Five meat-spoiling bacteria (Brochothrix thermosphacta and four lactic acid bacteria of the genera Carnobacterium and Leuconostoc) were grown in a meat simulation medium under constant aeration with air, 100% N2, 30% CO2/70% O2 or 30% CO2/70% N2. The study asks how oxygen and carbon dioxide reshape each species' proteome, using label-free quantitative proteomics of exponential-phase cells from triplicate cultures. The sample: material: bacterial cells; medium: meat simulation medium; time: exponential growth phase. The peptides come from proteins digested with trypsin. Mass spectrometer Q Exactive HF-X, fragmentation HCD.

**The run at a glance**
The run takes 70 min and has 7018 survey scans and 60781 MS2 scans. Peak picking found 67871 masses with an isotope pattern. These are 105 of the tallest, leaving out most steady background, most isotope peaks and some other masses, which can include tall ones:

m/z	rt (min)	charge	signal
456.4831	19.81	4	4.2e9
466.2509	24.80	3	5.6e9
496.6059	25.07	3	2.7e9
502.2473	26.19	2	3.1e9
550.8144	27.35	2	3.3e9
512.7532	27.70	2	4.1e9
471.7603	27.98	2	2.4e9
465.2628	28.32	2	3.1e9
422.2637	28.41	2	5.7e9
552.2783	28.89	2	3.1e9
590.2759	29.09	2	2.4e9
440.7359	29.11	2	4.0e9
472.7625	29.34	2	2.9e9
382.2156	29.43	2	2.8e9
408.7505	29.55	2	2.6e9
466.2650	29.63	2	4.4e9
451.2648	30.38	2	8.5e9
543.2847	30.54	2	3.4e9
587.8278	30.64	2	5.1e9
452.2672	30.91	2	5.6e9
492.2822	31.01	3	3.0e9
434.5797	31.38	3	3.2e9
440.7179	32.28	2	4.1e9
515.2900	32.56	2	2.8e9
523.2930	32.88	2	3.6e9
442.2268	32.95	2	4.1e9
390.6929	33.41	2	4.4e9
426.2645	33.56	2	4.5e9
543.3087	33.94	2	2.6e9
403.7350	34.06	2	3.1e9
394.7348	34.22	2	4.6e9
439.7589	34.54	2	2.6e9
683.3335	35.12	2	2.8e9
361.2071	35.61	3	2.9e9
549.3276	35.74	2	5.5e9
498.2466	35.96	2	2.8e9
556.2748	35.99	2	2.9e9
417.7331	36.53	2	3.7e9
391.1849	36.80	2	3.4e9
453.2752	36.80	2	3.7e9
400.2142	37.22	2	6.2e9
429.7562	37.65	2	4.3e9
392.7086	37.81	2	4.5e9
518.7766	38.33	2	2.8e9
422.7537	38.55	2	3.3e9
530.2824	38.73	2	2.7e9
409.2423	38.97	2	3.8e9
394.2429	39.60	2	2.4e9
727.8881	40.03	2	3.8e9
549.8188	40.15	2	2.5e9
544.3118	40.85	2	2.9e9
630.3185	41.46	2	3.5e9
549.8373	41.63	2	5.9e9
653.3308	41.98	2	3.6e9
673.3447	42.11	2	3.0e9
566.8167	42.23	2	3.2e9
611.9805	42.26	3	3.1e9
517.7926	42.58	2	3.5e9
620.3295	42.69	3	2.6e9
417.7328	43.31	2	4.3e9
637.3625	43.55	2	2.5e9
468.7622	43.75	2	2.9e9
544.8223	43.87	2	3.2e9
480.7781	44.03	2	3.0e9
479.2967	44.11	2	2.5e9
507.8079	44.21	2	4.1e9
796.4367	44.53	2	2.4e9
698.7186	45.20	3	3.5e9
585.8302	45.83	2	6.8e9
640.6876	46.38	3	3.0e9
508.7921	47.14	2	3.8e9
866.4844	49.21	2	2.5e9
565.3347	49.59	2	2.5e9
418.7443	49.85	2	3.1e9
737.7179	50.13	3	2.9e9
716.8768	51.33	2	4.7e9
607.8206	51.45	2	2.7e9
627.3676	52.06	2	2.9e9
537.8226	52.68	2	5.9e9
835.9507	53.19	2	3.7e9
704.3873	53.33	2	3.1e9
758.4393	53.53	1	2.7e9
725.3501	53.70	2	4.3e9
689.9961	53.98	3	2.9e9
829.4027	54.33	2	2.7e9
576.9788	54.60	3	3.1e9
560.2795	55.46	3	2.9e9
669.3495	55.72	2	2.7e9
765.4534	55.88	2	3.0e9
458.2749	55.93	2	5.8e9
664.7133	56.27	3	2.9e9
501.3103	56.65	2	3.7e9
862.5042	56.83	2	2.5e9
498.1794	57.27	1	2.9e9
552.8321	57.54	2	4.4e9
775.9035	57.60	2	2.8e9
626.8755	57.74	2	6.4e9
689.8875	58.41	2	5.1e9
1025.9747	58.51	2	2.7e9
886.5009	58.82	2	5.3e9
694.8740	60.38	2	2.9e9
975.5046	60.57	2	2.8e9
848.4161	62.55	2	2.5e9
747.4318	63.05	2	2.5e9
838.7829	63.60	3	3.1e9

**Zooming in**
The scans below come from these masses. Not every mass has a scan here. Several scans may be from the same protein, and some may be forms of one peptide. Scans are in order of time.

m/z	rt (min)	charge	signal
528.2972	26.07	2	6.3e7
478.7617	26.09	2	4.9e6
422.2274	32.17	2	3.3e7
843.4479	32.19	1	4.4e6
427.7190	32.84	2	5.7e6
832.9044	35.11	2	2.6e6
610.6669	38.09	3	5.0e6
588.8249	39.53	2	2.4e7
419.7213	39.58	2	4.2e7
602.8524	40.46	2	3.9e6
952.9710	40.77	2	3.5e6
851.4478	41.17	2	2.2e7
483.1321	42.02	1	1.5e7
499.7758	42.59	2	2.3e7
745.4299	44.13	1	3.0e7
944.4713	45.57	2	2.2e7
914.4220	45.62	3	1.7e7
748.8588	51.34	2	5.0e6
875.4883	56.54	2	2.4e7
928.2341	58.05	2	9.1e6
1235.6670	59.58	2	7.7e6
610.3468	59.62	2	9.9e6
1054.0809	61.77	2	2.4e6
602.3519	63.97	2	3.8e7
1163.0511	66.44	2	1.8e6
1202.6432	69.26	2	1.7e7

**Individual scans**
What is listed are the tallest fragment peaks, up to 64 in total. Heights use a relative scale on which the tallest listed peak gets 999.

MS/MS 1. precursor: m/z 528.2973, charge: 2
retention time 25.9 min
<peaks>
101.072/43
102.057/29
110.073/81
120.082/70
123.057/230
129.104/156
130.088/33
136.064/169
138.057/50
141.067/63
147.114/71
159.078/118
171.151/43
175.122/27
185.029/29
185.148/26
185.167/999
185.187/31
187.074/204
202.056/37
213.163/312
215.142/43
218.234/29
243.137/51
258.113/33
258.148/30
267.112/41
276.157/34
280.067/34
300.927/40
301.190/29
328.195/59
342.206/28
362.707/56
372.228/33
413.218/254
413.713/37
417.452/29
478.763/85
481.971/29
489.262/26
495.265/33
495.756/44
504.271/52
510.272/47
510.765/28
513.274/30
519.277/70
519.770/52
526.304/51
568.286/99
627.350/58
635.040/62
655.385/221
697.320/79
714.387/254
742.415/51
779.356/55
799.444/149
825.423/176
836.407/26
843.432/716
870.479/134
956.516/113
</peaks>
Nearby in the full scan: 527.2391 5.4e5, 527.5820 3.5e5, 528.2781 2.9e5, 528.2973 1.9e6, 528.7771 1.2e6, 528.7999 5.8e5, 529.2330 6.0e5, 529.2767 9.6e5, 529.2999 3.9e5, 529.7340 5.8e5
Fragment assignments: 147.114 is y1 +K, 276.157 is y2 +E, 413.218 is y3 +H, 526.304 is y4 +I, 627.350 is y5 +T, 714.387 is y6 +S, 843.432 is y7 +E, 956.516 is y8 +I, 478.763 is y8^2, 213.163 is b2 +VI, 342.206 is b3 +E, 129.104 is y1-H2O, 130.088 is y1-NH3, 258.148 is y2-H2O, 825.423 is y7-H2O, 185.167 is a2, 215.142 is internal TI, 243.137 is internal IE, 267.112 is internal HE, 102.057 is immonium E, 110.073 is immonium H
Candidate: VIESTIHEK
Confidence: almost certain
Source protein: Acetyl-coenzyme A carboxylase carboxyl transferase subunit beta (accD, A0A9Q3XSK7)

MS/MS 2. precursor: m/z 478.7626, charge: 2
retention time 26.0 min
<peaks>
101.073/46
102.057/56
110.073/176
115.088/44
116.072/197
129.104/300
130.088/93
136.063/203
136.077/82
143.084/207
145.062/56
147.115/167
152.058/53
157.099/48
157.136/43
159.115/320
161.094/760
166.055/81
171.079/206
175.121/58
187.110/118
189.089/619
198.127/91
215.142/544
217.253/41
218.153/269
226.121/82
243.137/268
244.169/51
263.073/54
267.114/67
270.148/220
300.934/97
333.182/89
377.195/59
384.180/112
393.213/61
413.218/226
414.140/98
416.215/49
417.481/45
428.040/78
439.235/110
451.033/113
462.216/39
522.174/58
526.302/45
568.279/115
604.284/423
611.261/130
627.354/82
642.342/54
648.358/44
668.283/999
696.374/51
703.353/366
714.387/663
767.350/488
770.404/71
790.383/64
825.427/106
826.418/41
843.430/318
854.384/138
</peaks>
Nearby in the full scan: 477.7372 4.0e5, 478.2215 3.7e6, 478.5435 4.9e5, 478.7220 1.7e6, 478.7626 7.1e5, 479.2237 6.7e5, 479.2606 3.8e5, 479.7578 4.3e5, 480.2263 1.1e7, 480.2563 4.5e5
Compared with scan 1, this peptide measures about 99.07 Da lighter. The two peak together, so the shorter may have broken off the longer in the ion source. The peaks in common include that scan's y1, y3, y4, y5, y6 and y7. Moved by the same mass: scan 1's b3 to 243.137 (b2 here).
Fragment assignments: 147.115 is y1 +K, 413.218 is y3 +HE, 526.302 is y4 +I, 627.354 is y5 +T, 714.387 is y6 +S, 843.430 is y7 +E, 243.137 is b2 +IE, 129.104 is y1-H2O, 130.088 is y1-NH3, 696.374 is y6-H2O, 825.427 is y7-H2O, 215.142 is a2, 439.235 is internal STIH, 102.057 is immonium E, 110.073 is immonium H
Candidate: IESTIHEK
Confidence: almost certain
Source protein: Acetyl-coenzyme A carboxylase carboxyl transferase subunit beta (accD, A0A9Q3XSK7)

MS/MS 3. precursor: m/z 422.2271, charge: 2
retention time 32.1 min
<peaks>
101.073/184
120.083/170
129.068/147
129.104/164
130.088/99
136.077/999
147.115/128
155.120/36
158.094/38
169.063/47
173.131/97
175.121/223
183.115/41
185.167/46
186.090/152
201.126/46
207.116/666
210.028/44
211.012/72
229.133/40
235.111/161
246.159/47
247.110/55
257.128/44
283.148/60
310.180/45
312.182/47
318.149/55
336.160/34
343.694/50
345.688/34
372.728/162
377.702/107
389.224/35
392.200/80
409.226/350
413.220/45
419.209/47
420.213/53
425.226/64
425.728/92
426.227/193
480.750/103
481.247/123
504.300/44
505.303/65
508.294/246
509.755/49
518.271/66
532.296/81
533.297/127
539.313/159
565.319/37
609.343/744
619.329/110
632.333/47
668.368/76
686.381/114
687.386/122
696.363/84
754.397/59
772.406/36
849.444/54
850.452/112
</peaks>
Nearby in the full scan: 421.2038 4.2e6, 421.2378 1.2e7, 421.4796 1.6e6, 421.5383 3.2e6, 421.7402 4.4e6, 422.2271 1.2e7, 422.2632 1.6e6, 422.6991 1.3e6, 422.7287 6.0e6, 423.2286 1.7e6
Fragment assignments: 175.121 is y1 +R, 246.159 is y2 +A, 409.226 is y3 +Y, 508.294 is y4 +V, 609.343 is y5 +T, 772.406 is y6 +Y, 235.111 is b2 +AY, 336.160 is b3 +T, 158.094 is y1-NH3, 229.133 is y2-NH3, 392.200 is y3-NH3, 754.397 is y6-H2O, 377.702 is y6-H2O^2, 318.149 is b3-H2O, 207.116 is a2, 413.220 is precursor-H2O^2, 173.131 is internal TV-CO, 183.115 is internal TV-H2O, 201.126 is internal TV, 136.077 is immonium Y
Candidate: AYTVYAR
Confidence: almost certain
Source protein: Cation-translocating P-type ATPase (KIJ07_07455, A0ABS7V5L3)

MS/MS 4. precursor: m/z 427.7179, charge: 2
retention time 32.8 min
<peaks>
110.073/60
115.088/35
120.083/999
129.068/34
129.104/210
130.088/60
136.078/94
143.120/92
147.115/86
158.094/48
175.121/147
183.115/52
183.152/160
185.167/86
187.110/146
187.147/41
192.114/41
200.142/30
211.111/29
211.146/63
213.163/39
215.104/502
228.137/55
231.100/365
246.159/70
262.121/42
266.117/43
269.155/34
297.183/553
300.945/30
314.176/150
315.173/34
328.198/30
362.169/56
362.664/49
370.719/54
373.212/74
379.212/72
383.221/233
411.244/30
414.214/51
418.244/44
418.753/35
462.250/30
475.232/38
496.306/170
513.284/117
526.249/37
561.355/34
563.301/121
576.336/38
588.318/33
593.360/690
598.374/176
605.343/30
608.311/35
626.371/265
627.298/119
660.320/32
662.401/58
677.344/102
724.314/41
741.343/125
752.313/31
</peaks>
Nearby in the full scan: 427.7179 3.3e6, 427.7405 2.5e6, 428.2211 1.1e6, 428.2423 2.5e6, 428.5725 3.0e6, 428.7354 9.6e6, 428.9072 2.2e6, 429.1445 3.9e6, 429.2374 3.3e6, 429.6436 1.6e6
Fragment assignments: 175.121 is y1 +R, 379.212 is y3 +FG, 526.249 is y4 +M(+15.99), 627.298 is y5 +T, 741.343 is y6 +N, 228.137 is b2 +IN, 158.094 is y1-NH3, 462.250 is y4-CH4SO, 563.301 is y5-CH4SO, 677.344 is y6-CH4SO, 724.314 is y6-NH3, 362.169 is y6-H2O^2, 362.664 is y6-NH3^2, 211.111 is b2-NH3, 200.142 is a2, 120.083 is immonium F
Candidate: INTM(+15.99)FGR
Confidence: almost certain
Source protein: Cation-translocating P-type ATPase (KIJ07_07455, A0ABS7V5L3)
Another precursor seems to contribute: GGFPLHAR/2 at m/z 427.74, with 246.159 is y2, 262.121 is b3, 383.221 is y3, 496.306 is y4, 593.360 is y5

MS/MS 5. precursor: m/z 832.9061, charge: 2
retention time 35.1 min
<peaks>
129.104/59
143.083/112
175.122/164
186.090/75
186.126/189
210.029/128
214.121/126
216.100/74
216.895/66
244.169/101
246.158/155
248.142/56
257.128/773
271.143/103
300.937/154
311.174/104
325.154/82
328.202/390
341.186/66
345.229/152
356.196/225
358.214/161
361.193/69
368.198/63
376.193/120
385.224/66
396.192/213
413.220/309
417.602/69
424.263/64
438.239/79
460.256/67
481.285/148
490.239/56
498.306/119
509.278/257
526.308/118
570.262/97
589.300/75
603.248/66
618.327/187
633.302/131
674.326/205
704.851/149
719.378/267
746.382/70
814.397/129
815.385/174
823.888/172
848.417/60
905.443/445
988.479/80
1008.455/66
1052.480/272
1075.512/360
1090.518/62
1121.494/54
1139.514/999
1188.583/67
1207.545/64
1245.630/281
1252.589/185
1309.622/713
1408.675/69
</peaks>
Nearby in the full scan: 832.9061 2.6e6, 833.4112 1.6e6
Fragment assignments: 175.122 is y1 +R, 246.158 is y2 +A, 345.229 is y3 +V, 460.256 is y4 +D, 618.327 is y6 +GT, 719.378 is y7 +T, 848.417 is y8 +E, 905.443 is y9 +G, 1052.480 is y10 +M(+15.99), 1139.514 is y11 +S, 570.262 is y11^2, 1252.589 is y12 +I, 1309.622 is y13 +G, 1408.675 is y14 +V, 704.851 is y14^2, 143.083 is b2 +AA, 257.128 is b3 +N, 356.196 is b4 +V, 413.220 is b5 +G, 526.308 is b6 +I, 328.202 is y3-NH3, 988.479 is y10-CH4SO, 1075.512 is y11-CH4SO, 1121.494 is y11-H2O, 1245.630 is y13-CH4SO, 396.192 is b5-NH3, 509.278 is b6-NH3, 385.224 is a5, 498.306 is a6, 186.090 is internal AN, 186.126 is internal NV-CO, 214.121 is internal NV, 271.143 is internal NVG
Candidate: AANVGISM(+15.99)GETGTDVAR
Confidence: almost certain
Source protein: Cation-translocating P-type ATPase (KIJ07_07455, A0ABS7V5L3)

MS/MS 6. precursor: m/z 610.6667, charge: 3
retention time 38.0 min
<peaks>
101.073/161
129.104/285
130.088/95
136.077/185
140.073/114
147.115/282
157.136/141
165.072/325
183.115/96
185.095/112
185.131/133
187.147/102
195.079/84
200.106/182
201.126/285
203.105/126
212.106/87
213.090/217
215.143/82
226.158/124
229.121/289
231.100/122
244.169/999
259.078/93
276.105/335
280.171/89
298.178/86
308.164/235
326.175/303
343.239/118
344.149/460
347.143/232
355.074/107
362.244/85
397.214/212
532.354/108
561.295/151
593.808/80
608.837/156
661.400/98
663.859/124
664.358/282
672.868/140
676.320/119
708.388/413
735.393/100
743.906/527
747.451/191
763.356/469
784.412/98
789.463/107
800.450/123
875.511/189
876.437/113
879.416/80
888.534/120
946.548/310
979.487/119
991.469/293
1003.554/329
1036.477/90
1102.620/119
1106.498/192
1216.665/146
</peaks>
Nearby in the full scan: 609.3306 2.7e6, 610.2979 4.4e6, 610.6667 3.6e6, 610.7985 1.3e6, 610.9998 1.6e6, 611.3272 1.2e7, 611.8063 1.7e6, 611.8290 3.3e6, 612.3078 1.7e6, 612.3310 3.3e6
Fragment assignments: 147.115 is y1 +K, 362.244 is y3 +SK, 532.354 is y5 +GL, 661.400 is y6 +E, 789.463 is y7 +Q, 888.534 is y8 +V, 1003.554 is y9 +D, 1102.620 is y10 +V, 1216.665 is y11 +N, 608.837 is y11^2, 672.868 is y12^2 +Q, 708.388 is y13^2 +A, 743.906 is y14^2 +A, 800.450 is y15^2 +I, 231.100 is b2 +ET, 129.104 is y1-H2O, 130.088 is y1-NH3, 663.859 is y12-H2O^2, 664.358 is y12-NH3^2, 735.393 is y14-NH3^2, 213.090 is b2-H2O, 326.175 is b3-H2O, 397.214 is b4-H2O, 203.105 is a2, 101.073 is immonium Q
Candidate: ETIAAQNVDVQEGLSKK
Confidence: almost certain
Source protein: Cation-translocating P-type ATPase (KIJ07_07455, A0ABS7V5L3)
Another precursor seems to contribute: M(+15.99)QAQGAYLVPK/2 at m/z 611.33, with 244.169 is y2, 276.105 is b2, 343.239 is y3, 347.143 is b3, 747.451 is y7, 875.511 is y8, 879.416 is b8, 946.548 is y9

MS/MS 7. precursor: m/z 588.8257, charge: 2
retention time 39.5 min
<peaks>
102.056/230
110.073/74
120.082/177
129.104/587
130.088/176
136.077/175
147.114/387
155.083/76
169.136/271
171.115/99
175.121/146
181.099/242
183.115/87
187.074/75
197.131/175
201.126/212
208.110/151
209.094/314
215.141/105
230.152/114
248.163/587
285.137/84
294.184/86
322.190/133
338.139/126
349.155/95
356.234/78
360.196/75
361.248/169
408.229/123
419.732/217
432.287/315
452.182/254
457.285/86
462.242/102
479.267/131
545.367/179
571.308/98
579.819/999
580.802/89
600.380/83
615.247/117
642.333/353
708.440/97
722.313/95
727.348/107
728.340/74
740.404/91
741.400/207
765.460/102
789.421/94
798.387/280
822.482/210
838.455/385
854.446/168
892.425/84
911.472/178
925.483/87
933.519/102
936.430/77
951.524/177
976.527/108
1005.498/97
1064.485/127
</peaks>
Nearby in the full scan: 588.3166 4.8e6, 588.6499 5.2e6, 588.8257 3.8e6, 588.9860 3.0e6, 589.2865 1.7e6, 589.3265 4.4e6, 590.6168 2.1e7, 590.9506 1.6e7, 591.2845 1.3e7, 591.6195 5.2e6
Fragment assignments: 147.114 is y1 +K, 248.163 is y2 +T, 361.248 is y3 +I, 432.287 is y4 +A, 545.367 is y5 +I, 708.440 is y6 +Y, 765.460 is y7 +G, 822.482 is y8 +G, 951.524 is y9 +E, 129.104 is y1-H2O, 130.088 is y1-NH3, 230.152 is y2-H2O, 933.519 is y9-H2O, 208.110 is b2-H2O, 209.094 is b2-NH3, 338.139 is b3-NH3, 452.182 is b5-NH3, 615.247 is b6-NH3, 727.348 is b7-H2O, 728.340 is b7-NH3, 798.387 is b8-H2O, 911.472 is b9-H2O, 579.819 is precursor-H2O^2, 187.074 is internal EG, 197.131 is internal IT-H2O, 215.141 is internal IT, 102.056 is immonium E, 136.077 is immonium Y
Candidate: QPEGGYIAITK
Confidence: almost certain
Source protein: Cation-translocating P-type ATPase (KIJ07_07455, A0ABS7V5L3)
Another precursor seems to contribute: KVQTPEGNAPVYANFK/3 at m/z 588.32, with 294.184 is y2, 356.234 is b3, 408.229 is y3, 457.285 is b4, 479.267 is y4, 642.333 is y5, 740.404 is b7, 741.400 is y6, 838.455 is y7, 854.446 is b8, 925.483 is b9

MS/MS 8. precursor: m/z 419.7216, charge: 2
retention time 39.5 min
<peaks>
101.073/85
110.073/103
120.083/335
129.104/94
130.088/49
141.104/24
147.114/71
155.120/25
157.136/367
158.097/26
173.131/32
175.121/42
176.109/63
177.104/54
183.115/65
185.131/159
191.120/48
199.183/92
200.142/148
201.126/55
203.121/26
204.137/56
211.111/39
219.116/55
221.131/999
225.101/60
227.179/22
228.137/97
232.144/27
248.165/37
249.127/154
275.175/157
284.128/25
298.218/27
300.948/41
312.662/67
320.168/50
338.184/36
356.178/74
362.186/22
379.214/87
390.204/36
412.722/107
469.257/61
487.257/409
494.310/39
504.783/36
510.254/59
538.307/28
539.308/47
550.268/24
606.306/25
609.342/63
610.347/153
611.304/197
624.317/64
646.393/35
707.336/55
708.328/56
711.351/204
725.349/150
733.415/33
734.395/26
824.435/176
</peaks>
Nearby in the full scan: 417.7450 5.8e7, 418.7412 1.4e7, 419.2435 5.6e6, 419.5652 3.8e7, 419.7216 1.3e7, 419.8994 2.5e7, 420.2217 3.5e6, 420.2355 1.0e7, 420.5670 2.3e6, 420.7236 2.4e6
Against scan 4, the neutral mass is about 15.99 Da lighter. The peaks in common include scan 4's b2, y1 and y3. Shifted by that mass: that scan's y4 to 510.254, y5 to 611.304, y6 to 725.349.
Fragment assignments: 175.121 is y1 +R, 232.144 is y2 +G, 379.214 is y3 +F, 510.254 is y4 +M, 611.304 is y5 +T, 725.349 is y6 +N, 228.137 is b2 +IN, 362.186 is y3-NH3, 707.336 is y6-H2O, 708.328 is y6-NH3, 211.111 is b2-NH3, 200.142 is a2, 120.083 is immonium F
Candidate: INTMFGR
Confidence: almost certain
Source protein: Cation-translocating P-type ATPase (KIJ07_07455, A0ABS7V5L3)
Another precursor seems to contribute: TFAIISHPDAGK/3 at m/z 419.56, with 147.114 is y1, 204.137 is y2, 249.127 is b2, 275.175 is y3, 390.204 is y4, 487.257 is y5, 624.317 is y6, 711.351 is y7, 824.435 is y8

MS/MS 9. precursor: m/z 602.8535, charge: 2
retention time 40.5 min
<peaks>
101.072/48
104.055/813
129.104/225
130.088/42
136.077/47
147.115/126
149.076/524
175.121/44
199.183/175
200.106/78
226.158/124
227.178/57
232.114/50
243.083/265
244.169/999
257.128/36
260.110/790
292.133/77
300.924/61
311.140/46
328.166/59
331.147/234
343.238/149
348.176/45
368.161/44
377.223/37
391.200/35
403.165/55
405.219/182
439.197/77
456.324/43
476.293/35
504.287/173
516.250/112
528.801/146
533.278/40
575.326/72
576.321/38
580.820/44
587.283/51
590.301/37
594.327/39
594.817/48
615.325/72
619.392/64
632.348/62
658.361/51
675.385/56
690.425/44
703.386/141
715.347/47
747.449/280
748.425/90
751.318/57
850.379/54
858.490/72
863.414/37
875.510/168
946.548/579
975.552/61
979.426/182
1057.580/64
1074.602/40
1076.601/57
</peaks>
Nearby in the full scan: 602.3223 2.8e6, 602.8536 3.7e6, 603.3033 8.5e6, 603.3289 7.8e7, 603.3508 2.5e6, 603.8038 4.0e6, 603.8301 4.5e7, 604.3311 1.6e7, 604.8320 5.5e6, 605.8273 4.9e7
Fragment assignments: 175.121 is y1 +R, 748.425 is y7, 975.552 is y9 +NL, 1076.601 is y10 +T, 658.361 is b6-NH3, 101.072 is immonium Q
Candidate: KTNLFAQGLGR
Confidence: highly likely
Source protein: Cation-translocating P-type ATPase (KIJ07_07455, A0ABS7V5L3)
Another precursor seems to contribute: MQAQGAYLVPK/2 at m/z 603.33, with 147.115 is y1, 244.169 is y2, 260.110 is b2, 331.147 is b3, 343.238 is y3, 456.324 is y4, 619.392 is y5, 690.425 is y6, 747.449 is y7, 875.510 is y8, 946.548 is y9

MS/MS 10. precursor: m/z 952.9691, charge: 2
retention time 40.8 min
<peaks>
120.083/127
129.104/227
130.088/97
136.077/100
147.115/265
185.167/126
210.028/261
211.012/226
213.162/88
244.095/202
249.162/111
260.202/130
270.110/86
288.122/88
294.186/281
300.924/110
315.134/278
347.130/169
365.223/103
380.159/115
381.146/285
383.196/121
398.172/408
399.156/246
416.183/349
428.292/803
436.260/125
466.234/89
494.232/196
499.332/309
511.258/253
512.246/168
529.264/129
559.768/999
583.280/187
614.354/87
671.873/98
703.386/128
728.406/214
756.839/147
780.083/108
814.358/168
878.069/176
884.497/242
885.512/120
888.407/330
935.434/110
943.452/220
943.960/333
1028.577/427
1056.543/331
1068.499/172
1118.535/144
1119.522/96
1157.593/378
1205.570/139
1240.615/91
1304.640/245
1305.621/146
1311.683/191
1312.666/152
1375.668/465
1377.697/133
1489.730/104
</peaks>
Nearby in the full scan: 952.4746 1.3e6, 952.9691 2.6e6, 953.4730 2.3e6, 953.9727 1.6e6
Fragment assignments: 147.115 is y1 +K, 260.202 is y2 +L, 428.292 is y4 +PA, 499.332 is y5 +A, 614.354 is y6 +D, 728.406 is y7 +N, 884.497 is y9 +GV, 1056.543 is y11 +GD, 1157.593 is y12 +T, 1304.640 is y13 +M(+15.99), 1375.668 is y14 +A, 244.095 is b2 +QD, 315.134 is b3 +A, 416.183 is b4 +T, 529.264 is b5 +I, 129.104 is y1-H2O, 130.088 is y1-NH3, 398.172 is b4-H2O, 399.156 is b4-NH3, 511.258 is b5-H2O, 512.246 is b5-NH3, 583.280 is b6-NH3, 943.452 is precursor-H2O^2, 943.960 is precursor-NH3^2, 270.110 is internal DAT-H2O, 288.122 is internal DAT
Candidate: QDATIAM(+15.99)TGDGVNDAPALK selected as M+1
Confidence: almost certain
Source protein: Cation-translocating P-type ATPase (KIJ07_07455, A0ABS7V5L3)

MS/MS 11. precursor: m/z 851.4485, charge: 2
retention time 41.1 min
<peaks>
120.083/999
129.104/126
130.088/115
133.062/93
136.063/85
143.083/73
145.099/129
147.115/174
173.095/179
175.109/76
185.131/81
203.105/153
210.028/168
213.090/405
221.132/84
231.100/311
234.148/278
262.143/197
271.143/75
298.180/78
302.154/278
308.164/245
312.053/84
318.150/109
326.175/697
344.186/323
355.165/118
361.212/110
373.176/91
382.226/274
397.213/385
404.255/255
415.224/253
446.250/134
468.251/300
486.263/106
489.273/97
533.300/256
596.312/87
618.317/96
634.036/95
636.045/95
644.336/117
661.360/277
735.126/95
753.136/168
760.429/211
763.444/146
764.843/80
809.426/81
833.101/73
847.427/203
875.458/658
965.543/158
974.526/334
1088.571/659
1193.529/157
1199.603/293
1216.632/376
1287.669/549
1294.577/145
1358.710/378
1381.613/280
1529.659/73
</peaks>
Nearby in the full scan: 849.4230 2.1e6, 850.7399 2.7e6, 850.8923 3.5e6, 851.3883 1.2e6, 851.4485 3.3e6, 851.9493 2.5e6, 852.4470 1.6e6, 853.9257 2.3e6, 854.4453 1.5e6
Relative to scan 6, the neutral mass is about 128.10 Da lighter. The peaks in common include that scan's b2 and y1. Shifted by that mass: that scan's y3 to 234.148 (y2 here), y5 to 404.255 (y4 here), y6 to 533.300 (y5 here), y7 to 661.360 (y6 here), y8 to 760.429 (y7 here).
Fragment assignments: 147.115 is y1 +K, 234.148 is y2 +S, 404.255 is y4 +GL, 533.300 is y5 +E, 661.360 is y6 +Q, 760.429 is y7 +V, 875.458 is y8 +D, 974.526 is y9 +V, 1088.571 is y10 +N, 1216.632 is y11 +Q, 1287.669 is y12 +A, 644.336 is y12^2, 1358.710 is y13 +A, 231.100 is b2 +ET, 344.186 is b3 +I, 415.224 is b4 +A, 486.263 is b5 +A, 129.104 is y1-H2O, 130.088 is y1-NH3, 1199.603 is y11-NH3, 213.090 is b2-H2O, 326.175 is b3-H2O, 397.213 is b4-H2O, 468.251 is b5-H2O, 596.312 is b6-H2O, 809.426 is b8-H2O, 203.105 is a2, 143.083 is internal AA, 185.131 is internal IA, 271.143 is internal AAQ
Candidate: ETIAAQNVDVQEGLSK
Confidence: almost certain
Source protein: Cation-translocating P-type ATPase (KIJ07_07455, A0ABS7V5L3)

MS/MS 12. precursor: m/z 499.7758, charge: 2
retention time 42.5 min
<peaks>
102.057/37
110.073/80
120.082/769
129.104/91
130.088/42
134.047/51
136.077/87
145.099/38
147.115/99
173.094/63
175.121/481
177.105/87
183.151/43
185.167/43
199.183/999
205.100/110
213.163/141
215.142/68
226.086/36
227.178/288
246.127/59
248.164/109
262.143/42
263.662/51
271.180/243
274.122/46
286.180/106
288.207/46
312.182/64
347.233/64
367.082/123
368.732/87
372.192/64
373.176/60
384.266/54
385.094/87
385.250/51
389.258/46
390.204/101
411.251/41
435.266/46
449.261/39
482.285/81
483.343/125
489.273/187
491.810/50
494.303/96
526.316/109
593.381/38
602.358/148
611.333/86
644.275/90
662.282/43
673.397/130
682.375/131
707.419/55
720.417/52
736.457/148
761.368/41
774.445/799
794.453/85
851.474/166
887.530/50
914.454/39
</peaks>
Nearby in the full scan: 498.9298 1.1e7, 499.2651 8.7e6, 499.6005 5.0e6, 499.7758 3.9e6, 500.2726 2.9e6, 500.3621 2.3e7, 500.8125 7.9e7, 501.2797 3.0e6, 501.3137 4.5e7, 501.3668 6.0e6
Fragment assignments: 147.115 is y1 +K, 248.164 is y2 +T, 347.233 is y3 +V, 494.303 is y4 +F, 707.419 is y6 +NV, 794.453 is y7 +S, 851.474 is y8 +G, 205.100 is b2 +FG, 129.104 is y1-H2O, 130.088 is y1-NH3, 274.122 is b3-H2O, 177.105 is a2, 120.082 is immonium F
Candidate: FGSNVFVTK
Confidence: almost certain
Source protein: Cation-translocating P-type ATPase (KIJ07_07455, A0ABS7V5L3)

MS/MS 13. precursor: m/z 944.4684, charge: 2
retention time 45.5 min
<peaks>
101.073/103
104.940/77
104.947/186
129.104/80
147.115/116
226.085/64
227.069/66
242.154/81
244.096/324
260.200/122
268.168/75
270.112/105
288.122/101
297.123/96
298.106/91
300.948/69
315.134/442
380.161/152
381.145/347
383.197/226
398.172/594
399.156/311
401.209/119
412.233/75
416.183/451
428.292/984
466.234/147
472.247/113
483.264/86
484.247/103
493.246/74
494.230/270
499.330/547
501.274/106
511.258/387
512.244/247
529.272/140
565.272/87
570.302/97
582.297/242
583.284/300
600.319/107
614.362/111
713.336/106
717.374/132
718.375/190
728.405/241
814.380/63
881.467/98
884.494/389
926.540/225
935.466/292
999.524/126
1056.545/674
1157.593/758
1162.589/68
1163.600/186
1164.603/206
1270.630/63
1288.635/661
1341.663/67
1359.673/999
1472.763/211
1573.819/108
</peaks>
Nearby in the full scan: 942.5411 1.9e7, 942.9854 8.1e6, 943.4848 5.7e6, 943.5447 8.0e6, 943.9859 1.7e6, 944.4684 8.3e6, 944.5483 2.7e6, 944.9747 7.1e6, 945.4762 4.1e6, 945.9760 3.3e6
Fragment assignments: 147.115 is y1 +K, 260.200 is y2 +L, 428.292 is y4 +PA, 499.330 is y5 +A, 614.362 is y6 +D, 728.405 is y7 +N, 884.494 is y9 +GV, 999.524 is y10 +D, 1056.545 is y11 +G, 1157.593 is y12 +T, 1288.635 is y13 +M, 1359.673 is y14 +A, 1472.763 is y15 +I, 1573.819 is y16 +T, 244.096 is b2 +QD, 315.134 is b3 +A, 416.183 is b4 +T, 529.272 is b5 +I, 129.104 is y1-H2O, 1270.630 is y13-H2O, 1341.663 is y14-H2O, 226.085 is b2-H2O, 227.069 is b2-NH3, 297.123 is b3-H2O, 298.106 is b3-NH3, 398.172 is b4-H2O, 399.156 is b4-NH3, 511.258 is b5-H2O, 512.244 is b5-NH3, 582.297 is b6-H2O, 583.284 is b6-NH3, 713.336 is b7-H2O, 814.380 is b8-H2O, 101.073 is a1, 501.274 is a5, 935.466 is precursor-H2O^2, 270.112 is internal DAT-H2O, 288.122 is internal DAT, 401.209 is internal DATI
Candidate: QDATIAMTGDGVNDAPALK
Confidence: almost certain
Source protein: Cation-translocating P-type ATPase (KIJ07_07455, A0ABS7V5L3)

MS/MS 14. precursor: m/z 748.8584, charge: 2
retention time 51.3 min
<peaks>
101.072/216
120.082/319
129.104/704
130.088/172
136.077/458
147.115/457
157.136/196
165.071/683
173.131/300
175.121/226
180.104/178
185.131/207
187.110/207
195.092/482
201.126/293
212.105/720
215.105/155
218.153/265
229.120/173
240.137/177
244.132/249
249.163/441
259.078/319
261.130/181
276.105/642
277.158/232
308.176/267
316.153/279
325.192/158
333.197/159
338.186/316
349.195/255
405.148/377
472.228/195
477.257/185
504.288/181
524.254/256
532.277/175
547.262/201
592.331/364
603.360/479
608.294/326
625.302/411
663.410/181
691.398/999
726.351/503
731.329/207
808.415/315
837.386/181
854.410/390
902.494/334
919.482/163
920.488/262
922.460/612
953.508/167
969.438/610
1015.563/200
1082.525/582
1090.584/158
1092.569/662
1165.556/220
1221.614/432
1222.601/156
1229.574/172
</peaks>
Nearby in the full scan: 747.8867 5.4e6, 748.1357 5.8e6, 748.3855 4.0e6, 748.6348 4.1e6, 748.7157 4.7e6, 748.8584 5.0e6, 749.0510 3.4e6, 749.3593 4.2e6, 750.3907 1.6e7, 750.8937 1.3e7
Fragment assignments: 147.115 is y1 +K, 218.153 is y2 +A, 349.195 is y3 +M, 477.257 is y4 +Q, 608.294 is y5 +M, 808.415 is y7 +SL, 922.460 is y8 +N, 1092.569 is y10 +GI, 1221.614 is y11 +E, 276.105 is b2 +M(+15.99)Q, 405.148 is b3 +E, 129.104 is y1-H2O, 130.088 is y1-NH3, 201.126 is y2-NH3, 212.105 is b2-CH4SO, 259.078 is b2-NH3, 101.072 is immonium Q
Candidate: M(+15.99)QEGINSLMQMAK
Confidence: almost certain
Source protein: Acetyl-coenzyme A carboxylase carboxyl transferase subunit beta (accD, A0A9Q3XSK7)
Another precursor seems to contribute: GHIGLNVPNIM(+15.99)LDQTTGEYR/3 at m/z 748.72, with 175.121 is y1, 195.092 is b2, 308.176 is b3, 338.186 is y2, 524.254 is y4, 592.331 is b6, 625.302 is y5, 691.398 is b7, 726.351 is y6, 854.410 is y7, 902.494 is b9, 969.438 is y8, 1082.525 is y9

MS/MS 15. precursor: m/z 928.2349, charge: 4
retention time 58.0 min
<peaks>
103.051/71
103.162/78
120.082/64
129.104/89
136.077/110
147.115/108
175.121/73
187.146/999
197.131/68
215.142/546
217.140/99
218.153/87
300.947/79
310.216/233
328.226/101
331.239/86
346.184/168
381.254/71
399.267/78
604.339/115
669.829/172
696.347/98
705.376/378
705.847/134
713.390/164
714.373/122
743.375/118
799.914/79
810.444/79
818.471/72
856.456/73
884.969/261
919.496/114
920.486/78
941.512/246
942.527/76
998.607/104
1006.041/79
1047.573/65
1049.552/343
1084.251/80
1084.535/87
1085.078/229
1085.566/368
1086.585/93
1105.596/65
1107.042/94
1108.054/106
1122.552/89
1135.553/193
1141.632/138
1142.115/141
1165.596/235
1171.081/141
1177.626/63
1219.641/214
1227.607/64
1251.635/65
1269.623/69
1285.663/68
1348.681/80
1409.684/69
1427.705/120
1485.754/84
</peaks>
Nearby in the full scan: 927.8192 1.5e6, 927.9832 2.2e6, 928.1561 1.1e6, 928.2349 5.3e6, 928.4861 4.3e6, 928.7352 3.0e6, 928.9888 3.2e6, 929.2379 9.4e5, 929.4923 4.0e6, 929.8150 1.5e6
Fragment assignments: 147.115 is y1 +K, 218.153 is y2 +A, 331.239 is y3 +L, 604.339 is y6 +GSE, 818.471 is y8 +IT, 1047.573 is y10 +QT, 1219.641 is y12 +GD, 1348.681 is y13 +E, 1485.754 is y14 +H, 743.375 is y14^2, 799.914 is y15^2 +L, 856.456 is y16^2 +I, 884.969 is y17^2 +G, 941.512 is y18^2 +I, 1006.041 is y19^2 +E, 1049.552 is y20^2 +S, 1085.078 is y21^2 +A, 1165.596 is y34^3, 215.142 is b2 +TI, 346.184 is b3 +M, 1269.623 is b12, 1427.705 is b14 +SA, 129.104 is y1-H2O, 197.131 is b2-H2O, 669.829 is b13-H2O^2, 1409.684 is b14-H2O, 187.146 is a2
Candidate: TIMITGDHVETASAIASEIGILHEGDQTITGSELAK selected as M+1
Confidence: almost certain
Source protein: Cation-translocating P-type ATPase (KIJ07_07455, A0ABS7V5L3)

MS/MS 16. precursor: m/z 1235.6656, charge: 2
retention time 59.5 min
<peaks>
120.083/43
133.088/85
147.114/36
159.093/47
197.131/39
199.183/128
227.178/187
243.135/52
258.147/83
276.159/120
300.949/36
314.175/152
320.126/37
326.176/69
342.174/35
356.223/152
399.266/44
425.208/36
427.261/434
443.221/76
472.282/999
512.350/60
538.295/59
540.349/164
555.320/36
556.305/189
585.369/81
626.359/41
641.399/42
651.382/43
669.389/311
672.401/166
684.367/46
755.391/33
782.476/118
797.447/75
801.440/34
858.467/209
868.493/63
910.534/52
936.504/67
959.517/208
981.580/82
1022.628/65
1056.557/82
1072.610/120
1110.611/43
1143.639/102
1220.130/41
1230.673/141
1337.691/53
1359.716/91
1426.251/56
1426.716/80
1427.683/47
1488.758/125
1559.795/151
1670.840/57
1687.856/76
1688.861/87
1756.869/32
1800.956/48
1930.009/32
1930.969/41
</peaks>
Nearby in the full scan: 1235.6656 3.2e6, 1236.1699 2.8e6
Fragment assignments: 147.114 is y1 +K, 276.159 is y2 +E, 472.282 is y4 +PV, 585.369 is y5 +L, 672.401 is y6 +S, 801.440 is y7 +E, 858.467 is y8 +G, 959.517 is y9 +T, 1072.610 is y10 +L, 1143.639 is y11 +A, 1230.673 is y12 +S, 1359.716 is y13 +E, 1488.758 is y14 +E, 1559.795 is y15 +A, 1687.856 is y16 +Q, 1800.956 is y17 +L, 227.178 is b2 +LI, 356.223 is b3 +E, 427.261 is b4 +A, 540.349 is b5 +I, 669.389 is b6 +E, 782.476 is b7 +L, 910.534 is b8 +Q, 981.580 is b9 +A, 1110.611 is b10 +E, 258.147 is y2-H2O, 1670.840 is y16-NH3, 651.382 is b6-H2O, 199.183 is a2, 399.266 is a4, 512.350 is a5, 641.399 is a6, 197.131 is internal PV, 243.135 is internal IE, 314.175 is internal IEA, 326.176 is internal PVE, 443.221 is internal EAIE, 1688.861 is y16 isotope
Candidate: LIEAIELQAEESALTGESLPVEK selected as M+1
Confidence: almost certain
Source protein: Cation-translocating P-type ATPase (KIJ07_07455, A0ABS7V5L3)

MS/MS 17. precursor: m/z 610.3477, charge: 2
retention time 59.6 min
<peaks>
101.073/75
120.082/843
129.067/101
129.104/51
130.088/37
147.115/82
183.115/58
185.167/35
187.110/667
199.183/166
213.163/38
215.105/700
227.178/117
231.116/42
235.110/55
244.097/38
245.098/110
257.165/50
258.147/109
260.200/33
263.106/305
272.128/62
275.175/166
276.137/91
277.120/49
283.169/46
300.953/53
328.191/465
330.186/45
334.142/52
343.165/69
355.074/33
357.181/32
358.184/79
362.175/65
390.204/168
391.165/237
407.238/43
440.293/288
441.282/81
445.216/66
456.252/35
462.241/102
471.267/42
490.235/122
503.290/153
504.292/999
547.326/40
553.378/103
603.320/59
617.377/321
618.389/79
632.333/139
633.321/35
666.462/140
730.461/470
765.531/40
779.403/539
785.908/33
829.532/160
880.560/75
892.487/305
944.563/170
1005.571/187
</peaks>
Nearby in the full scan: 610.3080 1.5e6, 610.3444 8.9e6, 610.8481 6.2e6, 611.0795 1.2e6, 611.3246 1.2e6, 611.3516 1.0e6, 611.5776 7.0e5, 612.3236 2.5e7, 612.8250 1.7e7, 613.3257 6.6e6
Fragment assignments: 147.115 is y1 +K, 260.200 is y2 +I, 407.238 is y3 +M(+15.99), 504.292 is y4 +P, 617.377 is y5 +L, 730.461 is y6 +L, 829.532 is y7 +V, 944.563 is y8 +D, 129.067 is b2 +GA, 276.137 is b3 +F, 391.165 is b4 +D, 490.235 is b5 +V, 603.320 is b6 +L, 129.104 is y1-H2O, 130.088 is y1-NH3, 440.293 is y4-CH4SO, 553.378 is y5-CH4SO, 666.462 is y6-CH4SO, 765.531 is y7-CH4SO, 880.560 is y8-CH4SO, 101.073 is a2, 462.241 is a5, 328.191 is internal DVL, 334.142 is internal AFD, 358.184 is internal LPM(+15.99), 362.175 is internal FDV, 471.267 is internal LLPM(+15.99), 120.082 is immonium F
Candidate: GAFDVLLPM(+15.99)IK
Confidence: almost certain
Source protein: Cation-translocating P-type ATPase (KIJ07_07455, A0ABS7V5L3)

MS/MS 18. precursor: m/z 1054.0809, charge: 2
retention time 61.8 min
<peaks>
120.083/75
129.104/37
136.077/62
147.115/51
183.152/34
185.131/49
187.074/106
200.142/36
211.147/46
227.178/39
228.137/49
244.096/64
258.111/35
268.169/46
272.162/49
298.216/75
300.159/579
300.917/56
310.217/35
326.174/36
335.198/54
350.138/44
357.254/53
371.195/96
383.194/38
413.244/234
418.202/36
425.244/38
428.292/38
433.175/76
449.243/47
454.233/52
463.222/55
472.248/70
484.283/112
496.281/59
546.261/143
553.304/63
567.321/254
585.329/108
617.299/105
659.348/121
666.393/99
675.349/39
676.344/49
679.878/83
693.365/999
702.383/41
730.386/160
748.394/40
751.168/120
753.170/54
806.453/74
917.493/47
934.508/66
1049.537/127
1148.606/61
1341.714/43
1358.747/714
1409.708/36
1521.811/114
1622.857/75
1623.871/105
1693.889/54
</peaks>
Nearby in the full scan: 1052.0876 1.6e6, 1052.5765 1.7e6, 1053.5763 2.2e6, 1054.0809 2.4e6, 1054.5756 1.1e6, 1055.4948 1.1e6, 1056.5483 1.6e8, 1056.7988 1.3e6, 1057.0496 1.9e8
Fragment assignments: 147.115 is y1 +K, 335.198 is y3 +ST, 449.243 is y4 +N, 693.365 is y6 +PF, 806.453 is y7 +I, 934.508 is y8 +Q, 1049.537 is y9 +D, 1148.606 is y10 +V, 1358.747 is y12 +PL, 679.878 is y12^2, 1521.811 is y13 +Y, 1622.857 is y14 +T, 1693.889 is y15 +A, 187.074 is b2 +DA, 300.159 is b3 +L, 413.244 is b4 +L, 484.283 is b5 +A, 585.329 is b6 +T, 748.394 is b7 +Y, 129.104 is y1-H2O, 675.349 is y6-H2O, 676.344 is y6-NH3, 917.493 is y8-NH3, 1341.714 is y12-NH3, 567.321 is b6-H2O, 730.386 is b7-H2O, 272.162 is a3, 183.152 is internal PL-CO, 185.131 is internal AL, 211.147 is internal PL, 227.178 is internal LL, 244.096 is internal DQ, 298.216 is internal ALL, 310.217 is internal PLV, 425.244 is internal PLVD, 454.233 is internal DQIP, 553.304 is internal PLVDQ, 666.393 is internal PLVDQI, 120.083 is immonium F, 136.077 is immonium Y, 1623.871 is y14 isotope
Candidate: DALLATYPLVDQIPFNSTK selected as M+1
Confidence: almost certain
Source protein: Cation-translocating P-type ATPase (KIJ07_07455, A0ABS7V5L3)

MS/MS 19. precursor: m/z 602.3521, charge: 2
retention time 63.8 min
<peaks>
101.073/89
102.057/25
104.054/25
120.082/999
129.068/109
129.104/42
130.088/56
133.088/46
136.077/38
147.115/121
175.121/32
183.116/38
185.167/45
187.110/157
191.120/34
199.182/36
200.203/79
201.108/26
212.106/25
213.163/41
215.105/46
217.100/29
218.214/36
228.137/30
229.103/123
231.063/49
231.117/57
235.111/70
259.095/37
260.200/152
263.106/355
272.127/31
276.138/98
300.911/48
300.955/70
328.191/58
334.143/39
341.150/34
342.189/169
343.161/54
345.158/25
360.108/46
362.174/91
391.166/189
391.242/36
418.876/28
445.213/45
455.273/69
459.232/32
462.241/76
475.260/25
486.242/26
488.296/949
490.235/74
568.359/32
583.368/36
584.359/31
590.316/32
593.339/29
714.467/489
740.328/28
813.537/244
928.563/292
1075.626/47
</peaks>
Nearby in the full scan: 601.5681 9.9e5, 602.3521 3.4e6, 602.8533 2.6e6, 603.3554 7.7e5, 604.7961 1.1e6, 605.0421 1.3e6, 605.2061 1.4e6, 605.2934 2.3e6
Against scan 17, this peptide measures about 15.99 Da lighter. The peaks in common include that scan's b2, b3, b4, b5, y1 and y2. Moved by the same mass: scan 17's y3 to 391.242, y4 to 488.296, y6 to 714.467, y7 to 813.537, y8 to 928.563.
Fragment assignments: 147.115 is y1 +K, 260.200 is y2 +I, 391.242 is y3 +M, 488.296 is y4 +P, 714.467 is y6 +LL, 813.537 is y7 +V, 928.563 is y8 +D, 1075.626 is y9 +F, 129.068 is b2 +GA, 276.138 is b3 +F, 391.166 is b4 +D, 490.235 is b5 +V, 129.104 is y1-H2O, 130.088 is y1-NH3, 584.359 is y5-NH3, 101.073 is a2, 462.241 is a5, 185.167 is internal VL-CO, 187.110 is internal DV-CO, 201.108 is internal PM-CO, 213.163 is internal VL, 215.105 is internal DV, 229.103 is internal PM, 235.111 is internal FD-CO, 263.106 is internal FD, 328.191 is internal DVL, 334.143 is internal AFD, 342.189 is internal LPM, 362.174 is internal FDV, 455.273 is internal LLPM, 475.260 is internal FDVL, 104.054 is immonium M, 120.082 is immonium F
Candidate: GAFDVLLPMIK
Confidence: almost certain
Source protein: Cation-translocating P-type ATPase (KIJ07_07455, A0ABS7V5L3)

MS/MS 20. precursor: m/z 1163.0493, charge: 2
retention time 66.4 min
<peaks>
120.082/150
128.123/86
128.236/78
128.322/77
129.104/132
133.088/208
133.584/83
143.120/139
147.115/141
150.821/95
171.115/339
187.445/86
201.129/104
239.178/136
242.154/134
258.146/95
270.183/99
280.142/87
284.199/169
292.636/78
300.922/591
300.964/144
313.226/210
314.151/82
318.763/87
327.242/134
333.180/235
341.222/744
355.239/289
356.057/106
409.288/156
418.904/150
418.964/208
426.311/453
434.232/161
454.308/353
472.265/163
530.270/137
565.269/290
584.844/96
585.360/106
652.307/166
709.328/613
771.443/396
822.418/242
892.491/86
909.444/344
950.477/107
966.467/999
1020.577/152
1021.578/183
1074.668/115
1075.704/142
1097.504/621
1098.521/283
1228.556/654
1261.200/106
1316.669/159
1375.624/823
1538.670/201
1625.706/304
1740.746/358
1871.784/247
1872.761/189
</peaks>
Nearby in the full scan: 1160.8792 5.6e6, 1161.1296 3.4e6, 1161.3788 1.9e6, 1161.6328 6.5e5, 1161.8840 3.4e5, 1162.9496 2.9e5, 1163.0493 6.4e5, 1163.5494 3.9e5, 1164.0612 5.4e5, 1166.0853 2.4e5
Fragment assignments: 147.115 is y1 +K, 333.180 is y3 +GE, 434.232 is y4 +T, 565.269 is y5 +M, 652.307 is y6 +S, 709.328 is y7 +G, 822.418 is y8 +L, 909.444 is y9 +S, 966.467 is y10 +G, 1097.504 is y11 +M, 1228.556 is y12 +M, 1375.624 is y13 +F, 1538.670 is y14 +Y, 1625.706 is y15 +S, 1740.746 is y16 +D, 1871.784 is y17 +M, 171.115 is b2 +VA, 284.199 is b3 +L, 341.222 is b4 +G, 454.308 is b5 +I, 585.360 is b6 +M, 950.477 is b9 +DSY, 129.104 is y1-H2O, 258.146 is y2-H2O, 143.120 is a2, 313.226 is a4, 426.311 is a5, 242.154 is internal ALG, 355.239 is internal ALGI, 120.082 is immonium F
Candidate: VALGIMDSYFMMGSLGSMTGEK
Confidence: almost certain
Source protein: Acetyl-coenzyme A carboxylase carboxyl transferase subunit beta (accD, A0A9Q3XSK7)

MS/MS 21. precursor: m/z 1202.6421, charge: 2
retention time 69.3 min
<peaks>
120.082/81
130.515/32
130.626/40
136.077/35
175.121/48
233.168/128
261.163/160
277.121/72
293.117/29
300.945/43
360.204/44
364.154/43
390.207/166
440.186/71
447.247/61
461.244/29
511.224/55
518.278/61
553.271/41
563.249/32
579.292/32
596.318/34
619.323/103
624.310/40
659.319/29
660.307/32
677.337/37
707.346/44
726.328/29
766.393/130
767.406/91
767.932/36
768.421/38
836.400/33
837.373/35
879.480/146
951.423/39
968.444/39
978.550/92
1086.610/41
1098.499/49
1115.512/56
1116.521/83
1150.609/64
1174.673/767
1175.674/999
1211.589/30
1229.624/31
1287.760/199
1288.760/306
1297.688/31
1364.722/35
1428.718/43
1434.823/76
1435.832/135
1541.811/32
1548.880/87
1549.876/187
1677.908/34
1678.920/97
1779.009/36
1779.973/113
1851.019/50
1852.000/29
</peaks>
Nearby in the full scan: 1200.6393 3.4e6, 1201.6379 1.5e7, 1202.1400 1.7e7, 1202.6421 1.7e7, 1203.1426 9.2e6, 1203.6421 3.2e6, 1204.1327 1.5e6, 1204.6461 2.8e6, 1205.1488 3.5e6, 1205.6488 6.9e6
Fragment assignments: 175.121 is y1 +R, 360.204 is y4 +GGA, 518.278 is y6 +AS, 619.323 is y7 +T, 766.393 is y8 +F, 879.480 is y9 +L, 978.550 is y10 +V, 1174.673 is y12 +PV, 1287.760 is y13 +L, 1434.823 is y14 +F, 1548.880 is y15 +N, 1677.908 is y16 +E, 261.163 is b2 +LF, 390.207 is b3 +E, 553.271 is b4 +Y, 624.310 is b5 +A, 968.444 is b8 +TEN, 1115.512 is b9 +F, 707.346 is b6-H2O, 836.400 is b7-H2O, 951.423 is b8-NH3, 1098.499 is b9-NH3, 233.168 is a2, 596.318 is a5, 277.121 is internal FE, 293.117 is internal EY, 364.154 is internal EYA, 440.186 is internal FEY, 511.224 is internal FEYA, 120.082 is immonium F, 136.077 is immonium Y, 1116.521 is b9 isotope, 1175.674 is y12 isotope, 1288.760 is y13 isotope, 1435.832 is y14 isotope, 1549.876 is y15 isotope, 1678.920 is y16 isotope
Candidate: LFEYATENFLPVVLFTASGGAR selected as M+2
Confidence: almost certain
Source protein: Acetyl-coenzyme A carboxylase carboxyl transferase subunit beta (accD, A0A9Q3XSK7)

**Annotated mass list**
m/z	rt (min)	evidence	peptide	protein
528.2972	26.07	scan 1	VIESTIHEK	accD
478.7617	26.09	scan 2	IESTIHEK	accD
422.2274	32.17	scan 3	AYTVYAR	Cation-translocating P-type ATPase (A0ABS7V5L3)
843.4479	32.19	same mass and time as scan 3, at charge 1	AYTVYAR	Cation-translocating P-type ATPase (A0ABS7V5L3)
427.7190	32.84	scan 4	INTM(+15.99)FGR	Cation-translocating P-type ATPase (A0ABS7V5L3)
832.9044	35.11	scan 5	AANVGISM(+15.99)GETGTDVAR	Cation-translocating P-type ATPase (A0ABS7V5L3)
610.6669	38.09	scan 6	ETIAAQNVDVQEGLSKK	Cation-translocating P-type ATPase (A0ABS7V5L3)
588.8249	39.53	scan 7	QPEGGYIAITK	Cation-translocating P-type ATPase (A0ABS7V5L3)
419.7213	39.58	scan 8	INTMFGR	Cation-translocating P-type ATPase (A0ABS7V5L3)
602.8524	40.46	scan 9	KTNLFAQGLGR	Cation-translocating P-type ATPase (A0ABS7V5L3)
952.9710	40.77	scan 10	QDATIAM(+15.99)TGDGVNDAPALK selected as M+1	Cation-translocating P-type ATPase (A0ABS7V5L3)
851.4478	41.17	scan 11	ETIAAQNVDVQEGLSK	Cation-translocating P-type ATPase (A0ABS7V5L3)
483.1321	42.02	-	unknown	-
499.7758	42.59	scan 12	FGSNVFVTK	Cation-translocating P-type ATPase (A0ABS7V5L3)
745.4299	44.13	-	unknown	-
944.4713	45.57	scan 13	QDATIAMTGDGVNDAPALK	Cation-translocating P-type ATPase (A0ABS7V5L3)
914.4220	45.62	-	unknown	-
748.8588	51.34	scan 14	M(+15.99)QEGINSLMQMAK	accD
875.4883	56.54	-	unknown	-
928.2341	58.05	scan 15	TIMITGDHVETASAIASEIGILHEGDQTITGSELAK selected as M+1	Cation-translocating P-type ATPase (A0ABS7V5L3)
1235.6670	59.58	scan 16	LIEAIELQAEESALTGESLPVEK selected as M+1	Cation-translocating P-type ATPase (A0ABS7V5L3)
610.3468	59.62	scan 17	GAFDVLLPM(+15.99)IK	Cation-translocating P-type ATPase (A0ABS7V5L3)
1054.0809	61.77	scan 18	DALLATYPLVDQIPFNSTK selected as M+1	Cation-translocating P-type ATPase (A0ABS7V5L3)
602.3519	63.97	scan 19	GAFDVLLPMIK	Cation-translocating P-type ATPase (A0ABS7V5L3)
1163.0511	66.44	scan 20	VALGIMDSYFMMGSLGSMTGEK	accD
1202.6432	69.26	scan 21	LFEYATENFLPVVLFTASGGAR selected as M+2	accD

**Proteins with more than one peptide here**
- Scans 1, 2, 14, 20 and 21: 5 peptides of Acetyl-coenzyme A carboxylase carboxyl transferase subunit beta (accD, A0A9Q3XSK7). These scans cover residues 117-138, 142-176 and 229-237 of its 279 residues.
- Scans 3, 4, 5, 6, 7, 8, 9, 10, 11, 12, 13, 15, 16, 17, 18 and 19: 13 peptides of Cation-translocating P-type ATPase (KIJ07_07455, A0ABS7V5L3). These scans cover residues 10-26, 35-43, 158-180, 413-431, 440-461, 471-477, 536-571, 583-589, 605-640 and 737-747 of its 879 residues.